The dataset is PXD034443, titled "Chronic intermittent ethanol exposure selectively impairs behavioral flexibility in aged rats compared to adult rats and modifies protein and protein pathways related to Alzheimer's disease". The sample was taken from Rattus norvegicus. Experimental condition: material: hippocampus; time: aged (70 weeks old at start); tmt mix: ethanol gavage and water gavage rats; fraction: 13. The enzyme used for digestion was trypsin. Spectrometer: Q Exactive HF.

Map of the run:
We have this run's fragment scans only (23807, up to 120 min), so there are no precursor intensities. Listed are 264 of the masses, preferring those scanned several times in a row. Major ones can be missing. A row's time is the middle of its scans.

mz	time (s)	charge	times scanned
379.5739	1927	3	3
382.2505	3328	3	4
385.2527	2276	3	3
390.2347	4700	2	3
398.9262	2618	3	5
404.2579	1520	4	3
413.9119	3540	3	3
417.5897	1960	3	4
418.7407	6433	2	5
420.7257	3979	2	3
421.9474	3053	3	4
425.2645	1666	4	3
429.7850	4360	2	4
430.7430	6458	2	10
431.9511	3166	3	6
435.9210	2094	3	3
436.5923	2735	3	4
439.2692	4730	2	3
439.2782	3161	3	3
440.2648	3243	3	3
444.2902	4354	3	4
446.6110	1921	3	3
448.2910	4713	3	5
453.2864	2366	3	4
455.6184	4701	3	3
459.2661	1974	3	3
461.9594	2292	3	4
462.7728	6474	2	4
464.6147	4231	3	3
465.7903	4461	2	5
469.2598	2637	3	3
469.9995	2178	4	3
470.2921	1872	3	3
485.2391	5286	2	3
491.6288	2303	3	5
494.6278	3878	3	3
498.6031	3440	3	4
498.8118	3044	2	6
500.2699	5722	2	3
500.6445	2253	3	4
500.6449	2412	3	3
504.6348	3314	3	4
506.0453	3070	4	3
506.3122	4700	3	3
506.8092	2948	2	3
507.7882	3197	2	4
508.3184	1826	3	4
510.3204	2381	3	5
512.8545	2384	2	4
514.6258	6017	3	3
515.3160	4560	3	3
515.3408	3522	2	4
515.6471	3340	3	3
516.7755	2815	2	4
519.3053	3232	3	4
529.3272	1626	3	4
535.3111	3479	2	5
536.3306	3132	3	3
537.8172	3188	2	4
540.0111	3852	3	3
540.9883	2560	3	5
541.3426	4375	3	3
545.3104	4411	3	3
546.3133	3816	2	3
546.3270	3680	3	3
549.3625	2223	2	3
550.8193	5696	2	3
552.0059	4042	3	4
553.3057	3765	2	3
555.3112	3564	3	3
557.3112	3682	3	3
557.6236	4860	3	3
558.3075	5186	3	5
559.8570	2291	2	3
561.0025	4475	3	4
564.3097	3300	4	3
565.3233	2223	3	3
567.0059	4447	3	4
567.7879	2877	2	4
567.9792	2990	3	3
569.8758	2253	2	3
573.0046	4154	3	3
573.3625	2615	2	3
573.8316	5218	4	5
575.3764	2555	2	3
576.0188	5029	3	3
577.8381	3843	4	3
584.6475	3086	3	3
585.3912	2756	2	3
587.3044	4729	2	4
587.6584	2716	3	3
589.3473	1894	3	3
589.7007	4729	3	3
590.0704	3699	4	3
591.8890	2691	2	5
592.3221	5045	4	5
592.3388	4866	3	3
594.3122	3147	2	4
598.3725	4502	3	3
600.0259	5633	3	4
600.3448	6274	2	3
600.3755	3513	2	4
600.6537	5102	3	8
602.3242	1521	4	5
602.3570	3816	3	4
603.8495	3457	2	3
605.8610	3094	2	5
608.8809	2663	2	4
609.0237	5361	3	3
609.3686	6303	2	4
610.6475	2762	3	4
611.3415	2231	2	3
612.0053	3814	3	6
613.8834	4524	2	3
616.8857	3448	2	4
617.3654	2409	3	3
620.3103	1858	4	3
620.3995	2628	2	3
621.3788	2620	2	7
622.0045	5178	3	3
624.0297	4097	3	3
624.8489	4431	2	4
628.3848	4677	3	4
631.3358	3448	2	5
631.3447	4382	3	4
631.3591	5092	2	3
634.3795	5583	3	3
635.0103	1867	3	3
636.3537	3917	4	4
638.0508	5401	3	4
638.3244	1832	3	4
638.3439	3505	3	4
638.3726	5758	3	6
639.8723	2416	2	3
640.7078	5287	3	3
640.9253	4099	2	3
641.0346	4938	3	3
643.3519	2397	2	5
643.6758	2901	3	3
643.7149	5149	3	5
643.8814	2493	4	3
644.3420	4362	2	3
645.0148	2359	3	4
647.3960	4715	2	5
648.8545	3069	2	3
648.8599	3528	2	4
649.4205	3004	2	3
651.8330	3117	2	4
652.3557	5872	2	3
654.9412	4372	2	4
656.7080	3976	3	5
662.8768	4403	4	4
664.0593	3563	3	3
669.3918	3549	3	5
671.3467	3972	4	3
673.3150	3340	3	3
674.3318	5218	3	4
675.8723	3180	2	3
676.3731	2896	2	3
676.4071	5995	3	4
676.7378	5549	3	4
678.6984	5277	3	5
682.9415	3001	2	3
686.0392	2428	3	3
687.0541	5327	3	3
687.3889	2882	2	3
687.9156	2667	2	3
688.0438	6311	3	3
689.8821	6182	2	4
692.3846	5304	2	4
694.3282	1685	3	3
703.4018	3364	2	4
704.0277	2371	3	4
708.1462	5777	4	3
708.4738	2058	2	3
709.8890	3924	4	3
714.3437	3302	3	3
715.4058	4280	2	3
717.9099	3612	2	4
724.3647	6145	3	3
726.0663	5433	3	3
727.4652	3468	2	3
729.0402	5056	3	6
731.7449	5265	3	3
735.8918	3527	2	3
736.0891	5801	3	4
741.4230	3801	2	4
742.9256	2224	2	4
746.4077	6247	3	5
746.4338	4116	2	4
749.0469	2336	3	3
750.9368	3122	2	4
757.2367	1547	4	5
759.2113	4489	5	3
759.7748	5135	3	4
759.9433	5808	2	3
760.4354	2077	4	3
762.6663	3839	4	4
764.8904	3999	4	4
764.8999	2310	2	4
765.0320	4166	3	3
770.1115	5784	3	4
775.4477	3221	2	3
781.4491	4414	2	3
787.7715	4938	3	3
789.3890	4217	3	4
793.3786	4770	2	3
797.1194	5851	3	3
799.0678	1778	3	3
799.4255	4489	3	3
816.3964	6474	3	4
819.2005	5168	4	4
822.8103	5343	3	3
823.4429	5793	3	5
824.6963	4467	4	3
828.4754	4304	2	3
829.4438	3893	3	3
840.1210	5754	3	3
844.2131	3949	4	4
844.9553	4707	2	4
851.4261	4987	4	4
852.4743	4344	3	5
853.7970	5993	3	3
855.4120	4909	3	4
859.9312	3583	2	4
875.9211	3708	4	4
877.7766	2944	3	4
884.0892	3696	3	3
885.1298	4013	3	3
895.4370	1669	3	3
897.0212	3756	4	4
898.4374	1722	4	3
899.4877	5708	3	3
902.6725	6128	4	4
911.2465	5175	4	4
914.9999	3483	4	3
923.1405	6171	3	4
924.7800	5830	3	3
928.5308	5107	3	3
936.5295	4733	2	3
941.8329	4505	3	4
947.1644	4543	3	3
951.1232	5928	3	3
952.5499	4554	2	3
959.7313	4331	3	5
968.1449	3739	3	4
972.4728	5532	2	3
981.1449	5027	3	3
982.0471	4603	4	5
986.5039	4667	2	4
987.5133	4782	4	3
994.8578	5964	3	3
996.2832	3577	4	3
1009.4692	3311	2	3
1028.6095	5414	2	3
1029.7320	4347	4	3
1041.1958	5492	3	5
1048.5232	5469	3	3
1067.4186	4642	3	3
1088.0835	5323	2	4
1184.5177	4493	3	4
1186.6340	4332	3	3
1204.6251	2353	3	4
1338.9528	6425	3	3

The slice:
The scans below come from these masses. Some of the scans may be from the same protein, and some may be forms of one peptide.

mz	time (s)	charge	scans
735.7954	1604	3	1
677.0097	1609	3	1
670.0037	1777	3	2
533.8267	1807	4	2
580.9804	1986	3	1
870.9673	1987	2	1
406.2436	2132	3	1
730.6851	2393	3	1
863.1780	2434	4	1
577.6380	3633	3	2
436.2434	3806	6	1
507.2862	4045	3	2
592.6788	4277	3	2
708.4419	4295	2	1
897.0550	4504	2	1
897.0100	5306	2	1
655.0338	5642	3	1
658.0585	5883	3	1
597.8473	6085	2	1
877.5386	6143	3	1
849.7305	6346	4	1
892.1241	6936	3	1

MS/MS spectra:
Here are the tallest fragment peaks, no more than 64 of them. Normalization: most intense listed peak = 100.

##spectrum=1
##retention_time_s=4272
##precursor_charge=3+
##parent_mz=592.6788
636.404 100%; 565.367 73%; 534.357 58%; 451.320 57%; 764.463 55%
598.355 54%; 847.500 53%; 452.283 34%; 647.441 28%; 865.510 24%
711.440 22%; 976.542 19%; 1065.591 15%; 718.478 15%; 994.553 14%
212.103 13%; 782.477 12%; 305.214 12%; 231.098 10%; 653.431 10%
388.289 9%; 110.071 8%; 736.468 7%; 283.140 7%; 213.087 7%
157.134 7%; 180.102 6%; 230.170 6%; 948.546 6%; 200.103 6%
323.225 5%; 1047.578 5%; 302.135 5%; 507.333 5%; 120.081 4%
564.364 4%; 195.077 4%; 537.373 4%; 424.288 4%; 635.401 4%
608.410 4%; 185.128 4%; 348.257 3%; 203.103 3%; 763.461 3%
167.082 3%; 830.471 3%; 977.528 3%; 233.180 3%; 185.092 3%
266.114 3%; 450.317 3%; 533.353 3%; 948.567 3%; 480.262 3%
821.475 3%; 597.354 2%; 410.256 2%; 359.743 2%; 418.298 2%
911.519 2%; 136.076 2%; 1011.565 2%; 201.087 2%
Candidates:
#1 [TMTpro]-FLAQTEALM[Oxidation]K[TMTpro] (0.99)
Protein: Glucose-6-phosphate isomerase (Gpi, Q6P6V0)
Explained peaks:
- 451.320: y1
- 598.355: y2
- 711.440: y3
- 782.477: y4
- 911.519: y5
- 452.283: b1
- 565.367: b2
- 636.404: b3
- 764.463: b4
- 865.510: b5
- 994.553: b6
- 1065.591: b7
- 534.357: y2-64
- 647.441: y3-64
- 718.478: y4-64
- 948.567: y6-64
- 847.500: b5-18
- 976.542: b6-18
- 977.528: b6-17
- 1047.578: b7-18
- 424.288: a1
- 537.373: a2
- 608.410: a3
- 736.468: a4
- 157.134: int LA-28
- 185.128: int LA
- 200.103: int AQ
- 201.087: int EA
- 203.103: int TE-28
- 213.087: int TE-18
- 231.098: int TE
- 302.135: int TEA
- 120.081: immonium F
- 305.214: intact tag

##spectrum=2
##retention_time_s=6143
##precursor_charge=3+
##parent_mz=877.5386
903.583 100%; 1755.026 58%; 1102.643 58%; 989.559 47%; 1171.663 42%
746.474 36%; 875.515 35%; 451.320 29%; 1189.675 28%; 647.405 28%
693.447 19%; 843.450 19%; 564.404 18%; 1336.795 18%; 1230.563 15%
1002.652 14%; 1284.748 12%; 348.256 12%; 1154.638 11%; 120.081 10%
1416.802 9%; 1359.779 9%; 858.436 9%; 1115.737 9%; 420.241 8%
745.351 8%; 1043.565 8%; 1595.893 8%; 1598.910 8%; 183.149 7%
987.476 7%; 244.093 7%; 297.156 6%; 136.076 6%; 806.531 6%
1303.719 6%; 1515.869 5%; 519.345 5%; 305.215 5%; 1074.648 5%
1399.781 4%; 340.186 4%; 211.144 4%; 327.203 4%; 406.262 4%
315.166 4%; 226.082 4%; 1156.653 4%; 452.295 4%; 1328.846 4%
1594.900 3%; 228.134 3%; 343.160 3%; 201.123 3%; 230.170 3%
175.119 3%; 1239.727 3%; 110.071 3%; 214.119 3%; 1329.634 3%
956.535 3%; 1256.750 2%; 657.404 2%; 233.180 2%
Candidates:
#1 [TMTpro]-TLQVENISIGGVLVPLELK[TMTpro] (0.99)
Protein: CB1 cannabinoid receptor-interacting protein 1 (Cnrip1, Q5M7A7)
Explained peaks:
- 451.320: y1
- 564.404: y2
- 693.447: y3
- 806.531: y4
- 903.583: y5
- 452.295: y5^2+
- 1002.652: y6
- 1115.737: y7
- 1328.846: y10
- 406.262: b1
- 519.345: b2
- 647.405: b3
- 746.474: b4
- 875.515: b5
- 989.559: b6
- 1102.643: b7
- 1189.675: b8
- 1359.779: b10
- 1416.802: b11
- 1515.869: b12
- 1171.663: b8-18
- 1284.748: b9-18
- 1399.781: b11-17
- 1074.648: a7
- 183.149: int PL-28
- 201.123: int IS
- 211.144: int PL
- 214.119: int GGV
- 226.082: int EN-18
- 228.134: int QV
- 244.093: int EN
- 297.156: int NIS-18
- 315.166: int NIS
- 327.203: int IGGV
- 340.186: int PLE
- 343.160: int VEN
- 305.215: intact tag

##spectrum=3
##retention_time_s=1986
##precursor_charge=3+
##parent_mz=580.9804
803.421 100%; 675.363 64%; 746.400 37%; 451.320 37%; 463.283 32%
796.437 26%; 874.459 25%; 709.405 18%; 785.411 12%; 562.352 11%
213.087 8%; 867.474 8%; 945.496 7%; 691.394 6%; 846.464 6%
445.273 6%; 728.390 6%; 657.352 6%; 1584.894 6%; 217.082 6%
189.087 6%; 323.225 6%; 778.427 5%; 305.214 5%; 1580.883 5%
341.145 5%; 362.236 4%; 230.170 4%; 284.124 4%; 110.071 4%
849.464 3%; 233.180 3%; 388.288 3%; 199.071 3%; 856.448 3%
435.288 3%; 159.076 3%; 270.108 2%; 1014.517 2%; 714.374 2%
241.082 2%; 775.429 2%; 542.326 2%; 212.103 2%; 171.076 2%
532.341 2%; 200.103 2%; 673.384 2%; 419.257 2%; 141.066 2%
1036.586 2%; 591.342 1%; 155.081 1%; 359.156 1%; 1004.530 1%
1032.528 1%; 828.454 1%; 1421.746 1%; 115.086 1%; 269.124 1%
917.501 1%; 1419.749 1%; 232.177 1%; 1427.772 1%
Candidates:
#1 [TMTpro]-GTPDAGAASEEK[TMTpro] (0.99)
Protein: Eukaryotic translation initiation factor 5B (Eif5b, B2GUV7)
Explained peaks:
- 451.320: y1
- 709.405: y3
- 796.437: y4
- 867.474: y5
- 362.236: b1
- 463.283: b2
- 675.363: b4
- 746.400: b5
- 803.421: b6
- 874.459: b7
- 945.496: b8
- 1032.528: b9
- 562.352: y2-18
- 691.394: y3-18
- 778.427: y4-18
- 849.464: y5-18
- 445.273: b2-18
- 542.326: b3-18
- 657.352: b4-18
- 728.390: b5-18
- 785.411: b6-18
- 856.448: b7-18
- 1014.517: b9-18
- 435.288: a2
- 532.341: a3
- 775.429: a6
- 846.464: a7
- 917.501: a8
- 1004.530: a9
- 141.066: int AS-18
- 159.076: int AS
- 189.087: int SE-28
- 199.071: int SE-18
- 200.103: int AGA
- 213.087: int PD
- 217.082: int SE
- 284.124: int PDA
- 341.145: int PDAG
- 359.156: int AASE
- 305.214: intact tag

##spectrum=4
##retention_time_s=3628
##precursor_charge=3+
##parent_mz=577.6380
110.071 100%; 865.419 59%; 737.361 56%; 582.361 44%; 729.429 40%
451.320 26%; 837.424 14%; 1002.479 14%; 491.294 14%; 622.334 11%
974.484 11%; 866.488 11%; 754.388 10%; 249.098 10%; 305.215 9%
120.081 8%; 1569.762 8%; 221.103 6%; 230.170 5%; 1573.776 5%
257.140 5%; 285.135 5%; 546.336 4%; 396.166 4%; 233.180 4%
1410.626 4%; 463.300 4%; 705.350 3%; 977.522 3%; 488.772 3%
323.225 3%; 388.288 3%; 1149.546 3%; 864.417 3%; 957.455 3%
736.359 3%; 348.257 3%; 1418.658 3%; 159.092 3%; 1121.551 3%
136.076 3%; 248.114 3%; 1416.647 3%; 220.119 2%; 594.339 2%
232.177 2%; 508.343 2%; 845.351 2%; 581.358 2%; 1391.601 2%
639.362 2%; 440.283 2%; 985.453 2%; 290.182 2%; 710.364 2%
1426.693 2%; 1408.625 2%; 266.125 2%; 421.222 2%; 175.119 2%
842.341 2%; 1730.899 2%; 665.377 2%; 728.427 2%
Candidates:
#1 [TMTpro]-WMDQHFMK[TMTpro] (0.99)
Protein: Glucose-6-phosphate isomerase (Gpi, Q6P6V0)
Explained peaks:
- 451.320: y1
- 582.361: y2
- 729.429: y3
- 866.488: y4
- 491.294: b1
- 622.334: b2
- 737.361: b3
- 865.419: b4
- 1002.479: b5
- 1149.546: b6
- 977.522: y5-17
- 985.453: b5-17
- 463.300: a1
- 594.339: a2
- 837.424: a4
- 974.484: a5
- 1121.551: a6
- 1730.899: precursor
- 257.140: int HF-28
- 266.125: int QH
- 285.135: int HF
- 110.071: immonium H
- 120.081: immonium F
- 159.092: immonium W
- 305.215: intact tag

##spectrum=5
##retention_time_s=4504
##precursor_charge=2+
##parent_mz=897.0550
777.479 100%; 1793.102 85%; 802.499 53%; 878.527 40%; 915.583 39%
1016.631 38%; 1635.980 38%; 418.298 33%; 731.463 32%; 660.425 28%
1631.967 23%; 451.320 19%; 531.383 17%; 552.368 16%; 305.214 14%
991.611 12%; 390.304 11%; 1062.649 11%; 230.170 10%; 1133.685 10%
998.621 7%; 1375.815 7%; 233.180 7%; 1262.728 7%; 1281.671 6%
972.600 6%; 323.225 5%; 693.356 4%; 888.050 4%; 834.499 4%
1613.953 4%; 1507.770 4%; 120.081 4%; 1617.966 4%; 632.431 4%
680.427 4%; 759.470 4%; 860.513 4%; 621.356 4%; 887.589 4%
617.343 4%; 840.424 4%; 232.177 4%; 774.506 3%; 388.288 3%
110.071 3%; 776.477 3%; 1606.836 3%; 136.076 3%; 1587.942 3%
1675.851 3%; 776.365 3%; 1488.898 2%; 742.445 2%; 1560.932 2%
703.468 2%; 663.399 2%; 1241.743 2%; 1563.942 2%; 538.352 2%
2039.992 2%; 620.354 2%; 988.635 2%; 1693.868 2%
Candidates:
#1 [TMTpro]-LLEAAITPQTK[TMTpro] (0.99)
Protein: Cystathionine gamma-lyase (Cth, P18757)
Explained peaks:
- 451.320: y1
- 552.368: y2
- 680.427: y3
- 777.479: y4
- 878.527: y5
- 991.611: y6
- 1062.649: y7
- 1133.685: y8
- 1262.728: y9
- 1375.815: y10
- 418.298: b1
- 531.383: b2
- 660.425: b3
- 731.463: b4
- 802.499: b5
- 915.583: b6
- 1016.631: b7
- 1241.743: b9
- 663.399: y3-17
- 759.470: y4-18
- 860.513: y5-18
- 998.621: b7-18
- 390.304: a1
- 632.431: a3
- 703.468: a4
- 774.506: a5
- 887.589: a6
- 988.635: a7
- 888.050: precursor-18^2+
- 1793.102: precursor
- 305.214: intact tag

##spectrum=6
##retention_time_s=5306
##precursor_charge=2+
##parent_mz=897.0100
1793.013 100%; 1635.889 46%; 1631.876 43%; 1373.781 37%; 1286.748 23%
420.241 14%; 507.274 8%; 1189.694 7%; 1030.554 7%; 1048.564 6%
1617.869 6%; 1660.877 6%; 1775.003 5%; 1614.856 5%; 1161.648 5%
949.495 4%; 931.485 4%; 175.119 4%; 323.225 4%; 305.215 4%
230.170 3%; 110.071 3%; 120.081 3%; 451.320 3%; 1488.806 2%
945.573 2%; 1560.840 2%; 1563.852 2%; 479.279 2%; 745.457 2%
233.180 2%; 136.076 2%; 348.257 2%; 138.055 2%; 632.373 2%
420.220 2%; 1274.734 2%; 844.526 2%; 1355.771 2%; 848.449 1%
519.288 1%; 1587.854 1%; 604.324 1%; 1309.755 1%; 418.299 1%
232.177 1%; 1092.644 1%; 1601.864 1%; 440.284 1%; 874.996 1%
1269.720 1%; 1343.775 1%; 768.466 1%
Candidates:
#1 [TMTpro]-DSPPFTVILVASSR (0.99)
Protein: Ras-specific guanine nucleotide-releasing factor 1 (Rasgrf1, P28818)
Explained peaks:
- 175.119: y1
- 420.220: y4
- 519.288: y5
- 632.373: y6
- 745.457: y7
- 844.526: y8
- 945.573: y9
- 1092.644: y10
- 1189.694: y11
- 1286.748: y12
- 420.241: b1
- 507.274: b2
- 604.324: b3
- 848.449: b5
- 949.495: b6
- 1048.564: b7
- 1161.648: b8
- 1274.734: b9
- 1269.720: y12-17
- 931.485: b6-18
- 1030.554: b7-18
- 479.279: a2
- 1793.013: precursor
- 120.081: immonium F
- 305.215: intact tag

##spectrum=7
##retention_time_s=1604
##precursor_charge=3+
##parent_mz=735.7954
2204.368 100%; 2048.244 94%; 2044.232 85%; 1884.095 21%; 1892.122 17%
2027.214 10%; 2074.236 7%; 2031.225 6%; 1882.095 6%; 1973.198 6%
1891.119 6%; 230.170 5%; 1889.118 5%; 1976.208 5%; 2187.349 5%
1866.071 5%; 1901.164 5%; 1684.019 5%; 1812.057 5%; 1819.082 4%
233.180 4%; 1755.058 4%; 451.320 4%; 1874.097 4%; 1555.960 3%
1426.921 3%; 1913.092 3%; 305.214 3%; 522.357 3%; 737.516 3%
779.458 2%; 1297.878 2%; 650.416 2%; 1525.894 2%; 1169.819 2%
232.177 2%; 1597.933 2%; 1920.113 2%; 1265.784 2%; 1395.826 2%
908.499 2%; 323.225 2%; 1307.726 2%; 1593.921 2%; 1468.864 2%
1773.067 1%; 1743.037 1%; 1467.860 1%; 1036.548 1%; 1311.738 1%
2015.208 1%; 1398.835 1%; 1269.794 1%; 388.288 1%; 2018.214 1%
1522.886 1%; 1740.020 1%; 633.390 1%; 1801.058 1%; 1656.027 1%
Candidates:
#1 [TMTpro]-K[TMTpro]K[TMTpro]QEEQAK[TMTpro] (0.90)
Protein: UPF2, regulator of nonsense mediated mRNA decay (Upf2, A0ABK0L3P4)
Explained peaks:
- 451.320: y1
- 522.357: y2
- 650.416: y3
- 779.458: y4
- 908.499: y5
- 1468.864: y7
- 737.516: b1
- 1169.819: b2
- 1297.878: b3
- 1426.921: b4
- 1555.960: b5
- 1684.019: b6
- 1755.058: b7
- 633.390: y3-17
- 1656.027: a6
- 305.214: intact tag

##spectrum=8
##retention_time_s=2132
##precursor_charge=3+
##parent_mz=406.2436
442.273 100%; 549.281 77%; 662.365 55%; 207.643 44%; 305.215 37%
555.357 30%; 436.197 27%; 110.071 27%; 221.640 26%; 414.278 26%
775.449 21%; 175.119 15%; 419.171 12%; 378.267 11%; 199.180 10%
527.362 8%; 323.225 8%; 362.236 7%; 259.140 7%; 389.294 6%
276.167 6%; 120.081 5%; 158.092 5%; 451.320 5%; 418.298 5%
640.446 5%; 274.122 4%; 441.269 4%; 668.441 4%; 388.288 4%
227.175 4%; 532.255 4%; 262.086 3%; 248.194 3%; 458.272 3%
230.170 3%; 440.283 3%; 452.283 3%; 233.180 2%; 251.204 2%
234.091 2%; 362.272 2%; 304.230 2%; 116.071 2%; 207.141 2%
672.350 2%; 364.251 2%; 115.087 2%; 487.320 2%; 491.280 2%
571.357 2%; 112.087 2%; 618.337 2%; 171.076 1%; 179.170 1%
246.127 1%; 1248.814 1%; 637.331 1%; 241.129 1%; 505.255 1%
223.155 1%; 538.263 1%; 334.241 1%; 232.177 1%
Candidates:
#1 [TMTpro]-HLIIC[Carbamidomethyl]TR (0.99)
Protein: Ras-specific guanine nucleotide-releasing factor 1 (Rasgrf1, P28818)
Explained peaks:
- 175.119: y1
- 276.167: y2
- 436.197: y3
- 549.281: y4
- 662.365: y5
- 775.449: y6
- 442.273: b1
- 221.640: b1^2+
- 555.357: b2
- 668.441: b3
- 158.092: y1-17
- 259.140: y2-17
- 419.171: y3-17
- 532.255: y4-17
- 414.278: a1
- 527.362: a2
- 640.446: a3
- 199.180: int LI-28
- 227.175: int LI
- 234.091: int C[Carbamidomethyl]T-28
- 246.127: int IC[Carbamidomethyl]-28
- 262.086: int C[Carbamidomethyl]T
- 274.122: int IC[Carbamidomethyl]
- 110.071: immonium H
- 112.087: immonium R-17
- 305.215: intact tag

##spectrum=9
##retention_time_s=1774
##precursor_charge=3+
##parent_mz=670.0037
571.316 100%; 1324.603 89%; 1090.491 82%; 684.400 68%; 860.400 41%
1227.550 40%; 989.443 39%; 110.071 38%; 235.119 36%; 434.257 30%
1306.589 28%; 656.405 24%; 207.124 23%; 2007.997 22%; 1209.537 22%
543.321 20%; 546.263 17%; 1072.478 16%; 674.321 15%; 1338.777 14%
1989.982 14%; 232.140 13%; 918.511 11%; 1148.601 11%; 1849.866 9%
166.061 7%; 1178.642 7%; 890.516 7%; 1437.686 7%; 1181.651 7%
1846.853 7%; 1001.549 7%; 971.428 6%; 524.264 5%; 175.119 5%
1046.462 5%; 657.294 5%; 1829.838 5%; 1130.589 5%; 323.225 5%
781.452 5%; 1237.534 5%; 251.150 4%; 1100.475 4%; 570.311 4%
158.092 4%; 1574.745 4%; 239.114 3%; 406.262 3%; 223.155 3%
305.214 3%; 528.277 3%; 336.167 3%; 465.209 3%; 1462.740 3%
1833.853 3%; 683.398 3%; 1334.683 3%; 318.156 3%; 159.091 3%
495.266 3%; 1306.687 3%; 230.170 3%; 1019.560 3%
Candidates:
#1 [TMTpro]-EHLPHTEWQGQEGR (0.99)
Protein: SPARC-like protein 1 (Sparcl1, P24054)
Explained peaks:
- 175.119: y1
- 232.140: y2
- 546.263: y5
- 674.321: y6
- 860.400: y7
- 989.443: y8
- 1090.491: y9
- 1227.550: y10
- 1324.603: y11
- 1437.686: y12
- 1574.745: y13
- 434.257: b1
- 571.316: b2
- 684.400: b3
- 781.452: b4
- 918.511: b5
- 1019.560: b6
- 1148.601: b7
- 1334.683: b8
- 1462.740: b9
- 158.092: y1-17
- 657.294: y6-17
- 971.428: y8-18
- 1072.478: y9-18
- 1209.537: y10-18
- 1306.589: y11-18
- 1001.549: b6-18
- 1130.589: b7-18
- 406.262: a1
- 543.321: a2
- 656.405: a3
- 890.516: a5
- 1306.687: a8
- 2007.997: precursor
- 207.124: int PH-28
- 223.155: int HL-28
- 235.119: int PH
- 239.114: int HT
- 251.150: int HL
- 318.156: int PHT-18
- 336.167: int PHT
- 465.209: int PHTE
- 110.071: immonium H
- 159.091: immonium W
- 305.214: intact tag

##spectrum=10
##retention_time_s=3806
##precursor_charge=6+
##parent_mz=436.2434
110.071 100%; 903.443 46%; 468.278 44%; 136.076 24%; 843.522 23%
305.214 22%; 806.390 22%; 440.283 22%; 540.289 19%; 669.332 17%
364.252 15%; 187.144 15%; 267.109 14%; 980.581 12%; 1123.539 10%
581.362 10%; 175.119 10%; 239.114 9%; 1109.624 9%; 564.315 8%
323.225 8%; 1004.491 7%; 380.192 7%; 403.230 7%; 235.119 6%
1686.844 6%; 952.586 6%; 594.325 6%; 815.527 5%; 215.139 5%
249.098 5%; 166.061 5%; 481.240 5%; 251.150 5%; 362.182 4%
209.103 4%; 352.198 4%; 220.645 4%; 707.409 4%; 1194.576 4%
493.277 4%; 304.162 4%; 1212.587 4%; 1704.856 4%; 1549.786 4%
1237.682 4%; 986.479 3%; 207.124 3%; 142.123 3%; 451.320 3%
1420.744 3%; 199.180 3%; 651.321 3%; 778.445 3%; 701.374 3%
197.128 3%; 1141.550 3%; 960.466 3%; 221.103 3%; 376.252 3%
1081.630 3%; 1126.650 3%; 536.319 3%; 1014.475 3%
Candidates:
#1 [TMTpro]-YILTLHELLAHTPHEHVER (0.50)
#2 [TMTpro]-YIITLHELLAHTPHEHVER (0.50)
These differ only by I and L, which have the same mass.
Protein: Ras-specific guanine nucleotide-releasing factor 1 (Rasgrf1, P28818) (or a close relative)
Explained peaks (top candidate):
- 175.119: y1
- 304.162: y2
- 403.230: y3
- 540.289: y4
- 669.332: y5
- 806.390: y6
- 903.443: y7
- 1004.491: y8
- 1141.550: y9
- 1212.587: y10
- 1704.856: y14
- 468.278: b1
- 581.362: b2
- 651.321: y5-18
- 986.479: y8-18
- 1123.539: y9-18
- 1194.576: y10-18
- 1420.744: y12-18
- 1549.786: y13-18
- 1686.844: y14-18
- 440.283: a1
- 187.144: int LT-28
- 197.128: int LT-18
- 207.124: int PH-28
- 209.103: int AH
- 215.139: int LT
- 221.103: int HT-18
- 235.119: int PH
- 239.114: int HT
- 249.098: int HE-18
- 251.150: int LH
- 267.109: int HE
- 352.198: int TLH
- 362.182: int LHE-18
- 380.192: int LHE
- 481.240: int TLHE
- 493.277: int LHEL
- 110.071: immonium H
- 136.076: immonium Y
- 305.214: intact tag

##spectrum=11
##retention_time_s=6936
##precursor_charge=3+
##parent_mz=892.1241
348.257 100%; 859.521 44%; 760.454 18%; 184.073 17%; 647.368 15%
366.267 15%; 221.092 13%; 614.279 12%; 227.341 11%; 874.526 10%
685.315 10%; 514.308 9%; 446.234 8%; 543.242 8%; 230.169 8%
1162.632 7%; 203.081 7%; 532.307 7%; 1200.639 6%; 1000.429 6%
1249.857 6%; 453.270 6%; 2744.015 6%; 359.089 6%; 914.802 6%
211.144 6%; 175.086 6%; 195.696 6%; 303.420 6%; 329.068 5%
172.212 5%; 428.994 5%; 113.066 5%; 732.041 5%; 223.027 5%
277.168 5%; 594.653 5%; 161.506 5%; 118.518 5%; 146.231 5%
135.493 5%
Candidates: no confident match

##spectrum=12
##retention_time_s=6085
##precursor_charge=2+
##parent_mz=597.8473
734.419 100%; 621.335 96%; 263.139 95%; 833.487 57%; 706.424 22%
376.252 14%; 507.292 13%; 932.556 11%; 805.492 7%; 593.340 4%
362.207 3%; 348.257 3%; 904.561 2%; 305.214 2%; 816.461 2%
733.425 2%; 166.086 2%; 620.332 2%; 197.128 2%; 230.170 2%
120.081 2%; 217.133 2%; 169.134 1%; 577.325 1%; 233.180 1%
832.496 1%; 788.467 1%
Candidates:
#1 [TMTpro]-AMNIVVPF (0.99)
Protein: Iron-sulfur clusters transporter ABCB7, mitochondrial (Abcb7, Q704E8)
Explained peaks:
- 166.086: y1
- 263.139: y2
- 362.207: y3
- 376.252: b1
- 507.292: b2
- 621.335: b3
- 734.419: b4
- 833.487: b5
- 932.556: b6
- 816.461: b5-17
- 348.257: a1
- 593.340: a3
- 706.424: a4
- 805.492: a5
- 904.561: a6
- 169.134: int VP-28
- 197.128: int VP
- 120.081: immonium F
- 305.214: intact tag

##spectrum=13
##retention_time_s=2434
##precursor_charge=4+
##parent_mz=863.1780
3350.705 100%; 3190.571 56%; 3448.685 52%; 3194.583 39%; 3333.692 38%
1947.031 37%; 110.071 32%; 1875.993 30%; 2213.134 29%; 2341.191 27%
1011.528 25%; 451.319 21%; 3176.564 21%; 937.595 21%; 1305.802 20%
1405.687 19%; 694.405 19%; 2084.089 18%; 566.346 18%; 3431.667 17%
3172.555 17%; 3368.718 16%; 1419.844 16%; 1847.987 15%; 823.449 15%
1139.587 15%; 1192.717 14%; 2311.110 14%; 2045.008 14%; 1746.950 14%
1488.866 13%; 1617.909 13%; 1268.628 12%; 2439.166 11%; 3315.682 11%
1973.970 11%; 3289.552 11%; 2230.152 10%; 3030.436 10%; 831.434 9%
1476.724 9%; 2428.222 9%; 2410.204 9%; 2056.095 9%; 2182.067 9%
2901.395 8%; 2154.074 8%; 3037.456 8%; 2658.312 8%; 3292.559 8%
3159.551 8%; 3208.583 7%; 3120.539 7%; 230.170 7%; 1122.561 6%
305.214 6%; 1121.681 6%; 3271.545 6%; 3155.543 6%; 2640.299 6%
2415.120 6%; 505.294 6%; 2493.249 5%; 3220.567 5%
Candidates:
#1 [TMTpro]-AEK[TMTpro]PSALNS[Phospho]EEEAHEQSTEQDK[TMTpro] (0.98)
Protein: SPARC-like protein 1 (Sparcl1, P24054)
Explained peaks:
- 451.319: y1
- 566.346: y2
- 694.405: y3
- 823.449: y4
- 1011.528: y6
- 1139.587: y7
- 1268.628: y8
- 1405.687: y9
- 1476.724: y10
- 505.294: b2
- 937.595: b3
- 1121.681: b5
- 1192.717: b6
- 1305.802: b7
- 1419.844: b8
- 1973.970: b12
- 2045.008: b13
- 2182.067: b14
- 2311.110: b15
- 2439.166: b16
- 1122.561: y7-17
- 2415.120: y19-98
- 1488.866: b9-98
- 1617.909: b10-98
- 1746.950: b11-98
- 1875.993: b12-98
- 1947.031: b13-98
- 2084.089: b14-98
- 2213.134: b15-98
- 2341.191: b16-98
- 2428.222: b17-98
- 2658.312: b19-98
- 2901.395: b21-98
- 2154.074: a14
- 110.071: immonium H
- 305.214: intact tag

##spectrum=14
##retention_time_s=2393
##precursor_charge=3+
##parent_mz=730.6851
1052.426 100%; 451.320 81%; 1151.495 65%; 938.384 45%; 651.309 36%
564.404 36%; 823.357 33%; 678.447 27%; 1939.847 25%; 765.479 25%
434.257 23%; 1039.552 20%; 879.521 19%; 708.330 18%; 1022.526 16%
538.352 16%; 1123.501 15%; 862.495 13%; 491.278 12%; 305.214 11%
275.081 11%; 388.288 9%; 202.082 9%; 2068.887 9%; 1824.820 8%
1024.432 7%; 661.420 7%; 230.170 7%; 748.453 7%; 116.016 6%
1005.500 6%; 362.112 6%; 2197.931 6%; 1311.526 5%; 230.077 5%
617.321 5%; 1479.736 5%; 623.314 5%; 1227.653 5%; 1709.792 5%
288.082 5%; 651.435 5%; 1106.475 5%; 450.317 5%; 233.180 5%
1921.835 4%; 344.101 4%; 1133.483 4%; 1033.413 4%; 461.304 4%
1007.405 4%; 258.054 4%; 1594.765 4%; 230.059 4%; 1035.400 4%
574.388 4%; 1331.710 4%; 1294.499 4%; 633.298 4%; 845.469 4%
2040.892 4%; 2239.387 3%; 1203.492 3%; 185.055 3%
Candidates:
#1 [TMTpro]-EGC[Carbamidomethyl]GDDNVC[Carbamidomethyl]NSNLK[TMTpro] (0.99)
Protein: Integrin subunit alpha 6 (Itga6, A0ABK0LL92)
Explained peaks:
- 451.320: y1
- 564.404: y2
- 678.447: y3
- 765.479: y4
- 879.521: y5
- 1039.552: y6
- 434.257: b1
- 491.278: b2
- 651.309: b3
- 708.330: b4
- 823.357: b5
- 938.384: b6
- 1052.426: b7
- 1151.495: b8
- 1311.526: b9
- 661.420: y3-17
- 748.453: y4-17
- 862.495: y5-17
- 1022.526: y6-17
- 633.298: b3-18
- 1035.400: b7-17
- 1133.483: b8-18
- 1294.499: b9-17
- 623.314: a3
- 1024.432: a7
- 1123.501: a8
- 202.082: int NS
- 230.077: int DN
- 275.081: int C[Carbamidomethyl]N
- 288.082: int GDD
- 344.101: int C[Carbamidomethyl]NS-18
- 362.112: int C[Carbamidomethyl]NS
- 305.214: intact tag

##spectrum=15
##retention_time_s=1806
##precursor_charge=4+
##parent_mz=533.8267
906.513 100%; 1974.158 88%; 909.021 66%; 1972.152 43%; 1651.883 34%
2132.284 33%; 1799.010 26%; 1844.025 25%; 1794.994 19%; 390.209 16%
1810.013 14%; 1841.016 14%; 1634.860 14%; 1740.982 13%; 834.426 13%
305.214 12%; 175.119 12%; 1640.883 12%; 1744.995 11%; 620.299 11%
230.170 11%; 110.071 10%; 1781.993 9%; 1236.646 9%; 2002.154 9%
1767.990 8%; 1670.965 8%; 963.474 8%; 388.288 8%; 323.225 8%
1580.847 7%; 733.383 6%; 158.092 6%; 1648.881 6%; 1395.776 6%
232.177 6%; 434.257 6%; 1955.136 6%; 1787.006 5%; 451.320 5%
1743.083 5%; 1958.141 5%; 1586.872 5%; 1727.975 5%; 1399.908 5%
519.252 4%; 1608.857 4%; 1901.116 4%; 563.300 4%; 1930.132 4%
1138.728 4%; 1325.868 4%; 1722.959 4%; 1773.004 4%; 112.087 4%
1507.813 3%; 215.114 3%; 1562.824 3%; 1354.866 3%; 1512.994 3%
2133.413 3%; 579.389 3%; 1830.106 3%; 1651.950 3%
Candidates:
#1 [TMTpro]-K[TMTpro]K[TMTpro]ETITESAGR (0.90)
Protein: Calcium load-activated calcium channel (Tmco1, Q5I0H4)
Explained peaks:
- 175.119: y1
- 390.209: y4
- 519.252: y5
- 620.299: y6
- 733.383: y7
- 834.426: y8
- 963.474: y9
- 1395.776: y10
- 1399.908: b4
- 1512.994: b5
- 1743.083: b7
- 1830.106: b8
- 158.092: y1-17
- 215.114: y2-17
- 2132.284: precursor
- 112.087: immonium R-17
- 305.214: intact tag

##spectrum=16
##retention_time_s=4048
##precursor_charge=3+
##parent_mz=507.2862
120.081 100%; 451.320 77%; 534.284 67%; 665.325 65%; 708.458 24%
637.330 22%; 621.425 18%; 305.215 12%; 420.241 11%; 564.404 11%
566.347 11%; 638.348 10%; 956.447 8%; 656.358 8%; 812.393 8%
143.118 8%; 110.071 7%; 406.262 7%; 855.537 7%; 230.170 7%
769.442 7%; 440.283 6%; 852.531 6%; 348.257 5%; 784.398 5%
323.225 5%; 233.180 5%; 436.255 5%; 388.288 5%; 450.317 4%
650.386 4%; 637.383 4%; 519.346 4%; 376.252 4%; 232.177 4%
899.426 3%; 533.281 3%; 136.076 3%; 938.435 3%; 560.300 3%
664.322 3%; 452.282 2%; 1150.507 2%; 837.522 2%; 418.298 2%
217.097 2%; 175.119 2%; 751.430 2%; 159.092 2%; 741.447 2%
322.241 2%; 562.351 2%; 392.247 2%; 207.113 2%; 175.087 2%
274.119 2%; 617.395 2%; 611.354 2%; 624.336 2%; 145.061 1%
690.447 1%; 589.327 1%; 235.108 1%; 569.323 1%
Candidates:
#1 [TMTpro]-DNMFSGLK[TMTpro] (0.99)
Protein: Glucose-6-phosphate isomerase (Gpi, Q6P6V0)
Explained peaks:
- 451.320: y1
- 564.404: y2
- 621.425: y3
- 708.458: y4
- 420.241: b1
- 534.284: b2
- 665.325: b3
- 812.393: b4
- 899.426: b5
- 956.447: b6
- 690.447: y4-18
- 837.522: y5-18
- 938.435: b6-18
- 392.247: a1
- 637.330: a3
- 784.398: a4
- 145.061: int SG
- 207.113: int FS-28
- 217.097: int FS-18
- 235.108: int FS
- 120.081: immonium F
- 305.215: intact tag

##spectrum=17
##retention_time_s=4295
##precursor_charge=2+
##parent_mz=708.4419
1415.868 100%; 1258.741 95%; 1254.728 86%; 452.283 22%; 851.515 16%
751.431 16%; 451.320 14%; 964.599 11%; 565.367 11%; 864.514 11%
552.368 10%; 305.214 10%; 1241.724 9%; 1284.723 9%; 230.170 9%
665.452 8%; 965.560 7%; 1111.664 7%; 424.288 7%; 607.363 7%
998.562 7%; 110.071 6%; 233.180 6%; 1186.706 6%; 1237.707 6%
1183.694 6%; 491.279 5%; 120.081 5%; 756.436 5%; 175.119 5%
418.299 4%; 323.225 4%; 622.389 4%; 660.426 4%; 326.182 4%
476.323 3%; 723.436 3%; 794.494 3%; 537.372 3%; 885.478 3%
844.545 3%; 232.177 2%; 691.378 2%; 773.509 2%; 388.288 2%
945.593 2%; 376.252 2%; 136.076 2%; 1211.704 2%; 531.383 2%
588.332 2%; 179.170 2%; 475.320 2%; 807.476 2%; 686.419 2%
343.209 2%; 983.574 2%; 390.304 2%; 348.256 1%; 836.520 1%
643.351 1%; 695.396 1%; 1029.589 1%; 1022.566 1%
Candidates:
#1 [TMTpro]-FIGELTK[TMTpro] (0.99)
Protein: UPF2, regulator of nonsense mediated mRNA decay (Upf2, A0ABK0L3P4)
Explained peaks:
- 451.320: y1
- 552.368: y2
- 665.452: y3
- 794.494: y4
- 851.515: y5
- 964.599: y6
- 452.283: b1
- 565.367: b2
- 622.389: b3
- 751.431: b4
- 864.514: b5
- 965.560: b6
- 424.288: a1
- 537.372: a2
- 723.436: a4
- 836.520: a5
- 1415.868: precursor
- 120.081: immonium F
- 305.214: intact tag

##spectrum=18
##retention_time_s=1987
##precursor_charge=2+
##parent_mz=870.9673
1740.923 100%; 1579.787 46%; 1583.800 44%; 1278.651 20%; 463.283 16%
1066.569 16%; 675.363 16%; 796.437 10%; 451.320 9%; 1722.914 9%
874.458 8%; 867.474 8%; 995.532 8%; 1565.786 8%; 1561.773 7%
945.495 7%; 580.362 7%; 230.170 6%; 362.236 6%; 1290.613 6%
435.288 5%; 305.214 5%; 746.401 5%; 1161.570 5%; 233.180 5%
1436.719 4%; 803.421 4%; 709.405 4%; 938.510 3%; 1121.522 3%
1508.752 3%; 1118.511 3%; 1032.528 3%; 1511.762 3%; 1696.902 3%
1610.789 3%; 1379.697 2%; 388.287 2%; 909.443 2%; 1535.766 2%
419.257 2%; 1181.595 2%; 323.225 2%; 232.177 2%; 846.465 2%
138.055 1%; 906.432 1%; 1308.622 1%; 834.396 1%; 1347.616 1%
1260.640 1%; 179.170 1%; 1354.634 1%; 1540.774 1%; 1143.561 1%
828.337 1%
The same neutral mass as scan 3, in a different charge state and at about the same time. The peaks in common include scan 3's b6, b7, b8, b9, y1, y3, y4 and y5.
Candidates:
#1 [TMTpro]-GTPDAGAASEEK[TMTpro] (0.99)
Protein: Eukaryotic translation initiation factor 5B (Eif5b, B2GUV7)
Explained peaks:
- 451.320: y1
- 580.362: y2
- 709.405: y3
- 796.437: y4
- 867.474: y5
- 938.510: y6
- 995.532: y7
- 1066.569: y8
- 1181.595: y9
- 1278.651: y10
- 1379.697: y11
- 362.236: b1
- 463.283: b2
- 675.363: b4
- 746.401: b5
- 803.421: b6
- 874.458: b7
- 945.495: b8
- 1032.528: b9
- 1161.570: b10
- 1290.613: b11
- 1260.640: y10-18
- 1143.561: b10-18
- 435.288: a2
- 846.465: a7
- 1740.923: precursor
- 305.214: intact tag

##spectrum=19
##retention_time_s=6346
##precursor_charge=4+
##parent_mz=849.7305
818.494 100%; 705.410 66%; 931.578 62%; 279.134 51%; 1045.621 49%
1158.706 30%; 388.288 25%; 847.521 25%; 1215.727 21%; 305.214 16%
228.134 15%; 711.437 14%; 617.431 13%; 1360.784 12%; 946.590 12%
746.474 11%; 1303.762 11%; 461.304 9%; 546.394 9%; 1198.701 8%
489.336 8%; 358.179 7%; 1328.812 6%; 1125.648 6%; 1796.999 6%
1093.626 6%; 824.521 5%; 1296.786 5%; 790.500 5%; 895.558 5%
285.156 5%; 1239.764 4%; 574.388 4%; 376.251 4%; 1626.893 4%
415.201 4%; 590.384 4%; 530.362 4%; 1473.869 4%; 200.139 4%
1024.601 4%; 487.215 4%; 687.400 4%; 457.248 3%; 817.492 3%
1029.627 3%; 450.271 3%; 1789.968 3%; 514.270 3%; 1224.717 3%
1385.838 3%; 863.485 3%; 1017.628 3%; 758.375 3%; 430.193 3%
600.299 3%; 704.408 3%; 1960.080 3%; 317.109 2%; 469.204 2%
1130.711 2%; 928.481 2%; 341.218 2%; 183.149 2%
Candidates:
#1 [TMTpro]-AITDIINIGIGGSDLGPLM[Oxidation]VTEALK[TMTpro]PY (0.95)
Protein: Glucose-6-phosphate isomerase (Gpi, Q6P6V0)
Explained peaks:
- 279.134: y2
- 711.437: y3
- 824.521: y4
- 895.558: y5
- 1024.601: y6
- 1125.648: y7
- 1224.717: y8
- 376.251: b1
- 489.336: b2
- 590.384: b3
- 705.410: b4
- 818.494: b5
- 931.578: b6
- 1045.621: b7
- 1158.706: b8
- 1215.727: b9
- 1328.812: b10
- 1385.838: b11
- 687.400: b4-18
- 1198.701: b9-17
- 1626.893: b14-18
- 1796.999: b16-18
- 790.500: a5
- 1017.628: a7
- 1130.711: a8
- 200.139: int IN-28
- 228.134: int IN
- 285.156: int NIG
- 317.109: int GGSD
- 341.218: int IIN
- 358.179: int PLM[Oxidation]
- 415.201: int GPLM[Oxidation]
- 457.248: int PLM[Oxidation]V
- 530.362: int K[TMTpro]P
- 546.394: int LK[TMTpro]
- 617.431: int ALK[TMTpro]
- 746.474: int EALK[TMTpro]
- 305.214: intact tag

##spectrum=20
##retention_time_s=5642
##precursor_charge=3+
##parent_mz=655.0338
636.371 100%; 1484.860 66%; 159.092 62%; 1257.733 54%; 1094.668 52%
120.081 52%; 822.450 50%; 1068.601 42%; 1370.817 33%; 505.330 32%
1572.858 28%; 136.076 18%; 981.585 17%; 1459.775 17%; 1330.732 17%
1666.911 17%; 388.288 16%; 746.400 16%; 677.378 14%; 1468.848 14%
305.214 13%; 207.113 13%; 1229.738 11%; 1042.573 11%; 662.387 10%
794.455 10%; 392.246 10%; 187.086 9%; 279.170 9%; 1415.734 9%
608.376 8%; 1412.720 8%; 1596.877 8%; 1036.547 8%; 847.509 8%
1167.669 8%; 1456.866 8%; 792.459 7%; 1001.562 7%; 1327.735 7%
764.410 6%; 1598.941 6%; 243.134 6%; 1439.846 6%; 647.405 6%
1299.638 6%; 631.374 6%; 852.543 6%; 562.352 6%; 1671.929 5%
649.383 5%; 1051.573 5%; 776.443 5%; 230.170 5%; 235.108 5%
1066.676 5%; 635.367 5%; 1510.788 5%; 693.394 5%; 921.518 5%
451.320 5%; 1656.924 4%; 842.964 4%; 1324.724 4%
Candidates:
#1 [TMTpro]-SLMWVN[Deamidated]K[TMTpro]ESFL (0.99)
Protein: CB1 cannabinoid receptor-interacting protein 1 (Cnrip1, Q5M7A7)
Explained peaks:
- 279.170: y2
- 1042.573: y6
- 392.246: b1
- 505.330: b2
- 636.371: b3
- 822.450: b4
- 921.518: b5
- 1036.547: b6
- 1468.848: b7
- 842.964: b9^2+
- 1666.911: b9-18
- 608.376: a3
- 794.455: a4
- 631.374: int K[TMTpro]ES-18
- 647.405: int VN[Deamidated]K[TMTpro]
- 649.383: int K[TMTpro]ES
- 677.378: int N[Deamidated]K[TMTpro]E
- 764.410: int N[Deamidated]K[TMTpro]ES
- 776.443: int VN[Deamidated]K[TMTpro]E
- 120.081: immonium F
- 159.092: immonium W
- 305.214: intact tag

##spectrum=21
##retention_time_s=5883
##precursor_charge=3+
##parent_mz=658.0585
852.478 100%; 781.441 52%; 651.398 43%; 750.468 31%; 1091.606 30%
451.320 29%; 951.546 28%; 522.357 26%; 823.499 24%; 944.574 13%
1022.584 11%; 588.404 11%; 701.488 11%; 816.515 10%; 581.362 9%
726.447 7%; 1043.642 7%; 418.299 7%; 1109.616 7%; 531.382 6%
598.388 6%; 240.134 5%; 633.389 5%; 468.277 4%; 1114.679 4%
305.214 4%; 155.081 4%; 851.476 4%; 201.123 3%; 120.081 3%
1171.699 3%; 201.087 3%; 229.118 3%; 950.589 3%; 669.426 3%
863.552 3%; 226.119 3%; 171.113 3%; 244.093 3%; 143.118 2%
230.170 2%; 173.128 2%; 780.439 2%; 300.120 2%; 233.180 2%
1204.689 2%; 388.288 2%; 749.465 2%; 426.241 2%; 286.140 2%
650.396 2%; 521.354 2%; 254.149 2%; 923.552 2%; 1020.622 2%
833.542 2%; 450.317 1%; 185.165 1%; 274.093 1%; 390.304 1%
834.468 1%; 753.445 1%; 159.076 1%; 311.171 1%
Candidates:
#1 [TMTpro]-YIAEAVASIVEAK[TMTpro] (0.99)
Protein: UPF2, regulator of nonsense mediated mRNA decay (Upf2, A0ABK0L3P4)
Explained peaks:
- 451.320: y1
- 522.357: y2
- 651.398: y3
- 750.468: y4
- 863.552: y5
- 950.589: y6
- 468.277: b1
- 581.362: b2
- 781.441: b4
- 852.478: b5
- 951.546: b6
- 1022.584: b7
- 1109.616: b8
- 633.389: y3-18
- 834.468: b5-18
- 1091.606: b8-18
- 1204.689: b9-18
- 753.445: a4
- 923.552: a6
- 143.118: int AV-28
- 159.076: int AS
- 171.113: int AV
- 173.128: int SI-28
- 201.087: int AE
- 201.123: int SI
- 229.118: int VE
- 305.214: intact tag

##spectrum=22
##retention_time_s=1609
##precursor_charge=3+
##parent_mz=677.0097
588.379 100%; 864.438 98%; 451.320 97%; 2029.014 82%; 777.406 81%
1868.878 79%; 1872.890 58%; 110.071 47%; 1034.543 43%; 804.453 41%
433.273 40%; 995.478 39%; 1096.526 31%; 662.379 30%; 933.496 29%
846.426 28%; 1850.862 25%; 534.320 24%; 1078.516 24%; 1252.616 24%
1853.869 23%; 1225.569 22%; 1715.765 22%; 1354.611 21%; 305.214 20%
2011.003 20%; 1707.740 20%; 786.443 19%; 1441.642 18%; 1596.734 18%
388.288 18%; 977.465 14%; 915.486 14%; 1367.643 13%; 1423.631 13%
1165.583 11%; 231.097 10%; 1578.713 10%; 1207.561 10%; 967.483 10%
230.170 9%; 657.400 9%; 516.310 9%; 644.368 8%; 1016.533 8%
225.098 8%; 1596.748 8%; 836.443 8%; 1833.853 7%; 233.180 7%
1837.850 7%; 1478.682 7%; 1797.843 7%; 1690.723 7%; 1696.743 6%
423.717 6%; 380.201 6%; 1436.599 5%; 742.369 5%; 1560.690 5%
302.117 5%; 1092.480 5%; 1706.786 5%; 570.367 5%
Candidates:
#1 [TMTpro]-QTQDSMTEESHK[TMTpro] (0.99)
Protein: SPARC-like protein 1 (Sparcl1, P24054)
Explained peaks:
- 451.320: y1
- 588.379: y2
- 804.453: y4
- 933.496: y5
- 1034.543: y6
- 1165.583: y7
- 1252.616: y8
- 1367.643: y9
- 1596.748: y11
- 433.273: b1
- 534.320: b2
- 662.379: b3
- 777.406: b4
- 864.438: b5
- 995.478: b6
- 1096.526: b7
- 1225.569: b8
- 1354.611: b9
- 1441.642: b10
- 1578.713: b11
- 570.367: y2-18
- 657.400: y3-18
- 786.443: y4-18
- 915.486: y5-18
- 1016.533: y6-18
- 1478.682: y10-17
- 516.310: b2-18
- 644.368: b3-18
- 846.426: b5-18
- 977.465: b6-18
- 1078.516: b7-18
- 1207.561: b8-18
- 1423.631: b10-18
- 1560.690: b11-18
- 836.443: a5
- 967.483: a6
- 2029.014: precursor
- 225.098: int SH
- 231.097: int TE
- 110.071: immonium H
- 305.214: intact tag

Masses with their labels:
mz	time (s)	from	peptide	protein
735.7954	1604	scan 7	[TMTpro]-K[TMTpro]K[TMTpro]QEEQAK[TMTpro]	Upf2
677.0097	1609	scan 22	[TMTpro]-QTQDSMTEESHK[TMTpro]	Sparcl1
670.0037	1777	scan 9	[TMTpro]-EHLPHTEWQGQEGR	Sparcl1
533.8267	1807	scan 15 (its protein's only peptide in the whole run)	[TMTpro]-K[TMTpro]K[TMTpro]ETITESAGR	Tmco1 (rests on one peptide)
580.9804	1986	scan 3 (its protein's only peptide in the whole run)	[TMTpro]-GTPDAGAASEEK[TMTpro]	Eif5b (rests on one peptide)
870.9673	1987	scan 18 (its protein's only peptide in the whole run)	[TMTpro]-GTPDAGAASEEK[TMTpro]	Eif5b (rests on one peptide)
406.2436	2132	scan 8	[TMTpro]-HLIIC[Carbamidomethyl]TR	Rasgrf1
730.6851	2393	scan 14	[TMTpro]-EGC[Carbamidomethyl]GDDNVC[Carbamidomethyl]NSNLK[TMTpro]	Itga6
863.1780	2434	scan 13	[TMTpro]-AEK[TMTpro]PSALNS[Phospho]EEEAHEQSTEQDK[TMTpro]	Sparcl1
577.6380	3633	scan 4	[TMTpro]-WMDQHFMK[TMTpro]	Gpi
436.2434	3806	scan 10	[TMTpro]-YILTLHELLAHTPHEHVER (I or L uncertain)	Rasgrf1 (or a close relative)
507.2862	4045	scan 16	[TMTpro]-DNMFSGLK[TMTpro]	Gpi
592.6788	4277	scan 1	[TMTpro]-FLAQTEALM[Oxidation]K[TMTpro]	Gpi
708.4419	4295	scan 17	[TMTpro]-FIGELTK[TMTpro]	Upf2
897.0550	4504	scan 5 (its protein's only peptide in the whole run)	[TMTpro]-LLEAAITPQTK[TMTpro]	Cth (rests on one peptide)
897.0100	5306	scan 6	[TMTpro]-DSPPFTVILVASSR	Rasgrf1
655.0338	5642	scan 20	[TMTpro]-SLMWVN[Deamidated]K[TMTpro]ESFL	Cnrip1
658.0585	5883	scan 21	[TMTpro]-YIAEAVASIVEAK[TMTpro]	Upf2
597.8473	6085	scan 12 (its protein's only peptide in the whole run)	[TMTpro]-AMNIVVPF	Abcb7 (rests on one peptide)
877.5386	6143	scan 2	[TMTpro]-TLQVENISIGGVLVPLELK[TMTpro]	Cnrip1
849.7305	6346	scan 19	[TMTpro]-AITDIINIGIGGSDLGPLM[Oxidation]VTEALK[TMTpro]PY	Gpi
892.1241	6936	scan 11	not assigned	-

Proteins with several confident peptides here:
- Scans 1, 4, 16 and 19: 4 peptides of Glucose-6-phosphate isomerase (Gpi, Q6P6V0). These scans cover residues 82-89, 148-174, 302-309 and 429-438 of its 558 residues.
- Scans 2 and 20: 2 peptides of CB1 cannabinoid receptor-interacting protein 1 (Cnrip1, Q5M7A7). These scans cover residues 56-74 and 154-164 of its 164 residues.
- Scans 6, 8 and 10: 3 peptides of Ras-specific guanine nucleotide-releasing factor 1 (Rasgrf1, P28818). These scans cover residues 388-406, 498-504 and 554-567 of its 1244 residues. 1 of the peptides could also come from a close relative.
- Scans 7, 17 and 21: 3 peptides of UPF2, regulator of nonsense mediated mRNA decay (Upf2, A0ABK0L3P4). These scans cover residues 111-118, 208-220 and 675-681 of its 1277 residues.
- Scans 9, 13 and 22: 3 peptides of SPARC-like protein 1 (Sparcl1, P24054). These scans cover residues 60-81, 169-180 and 272-285 of its 634 residues.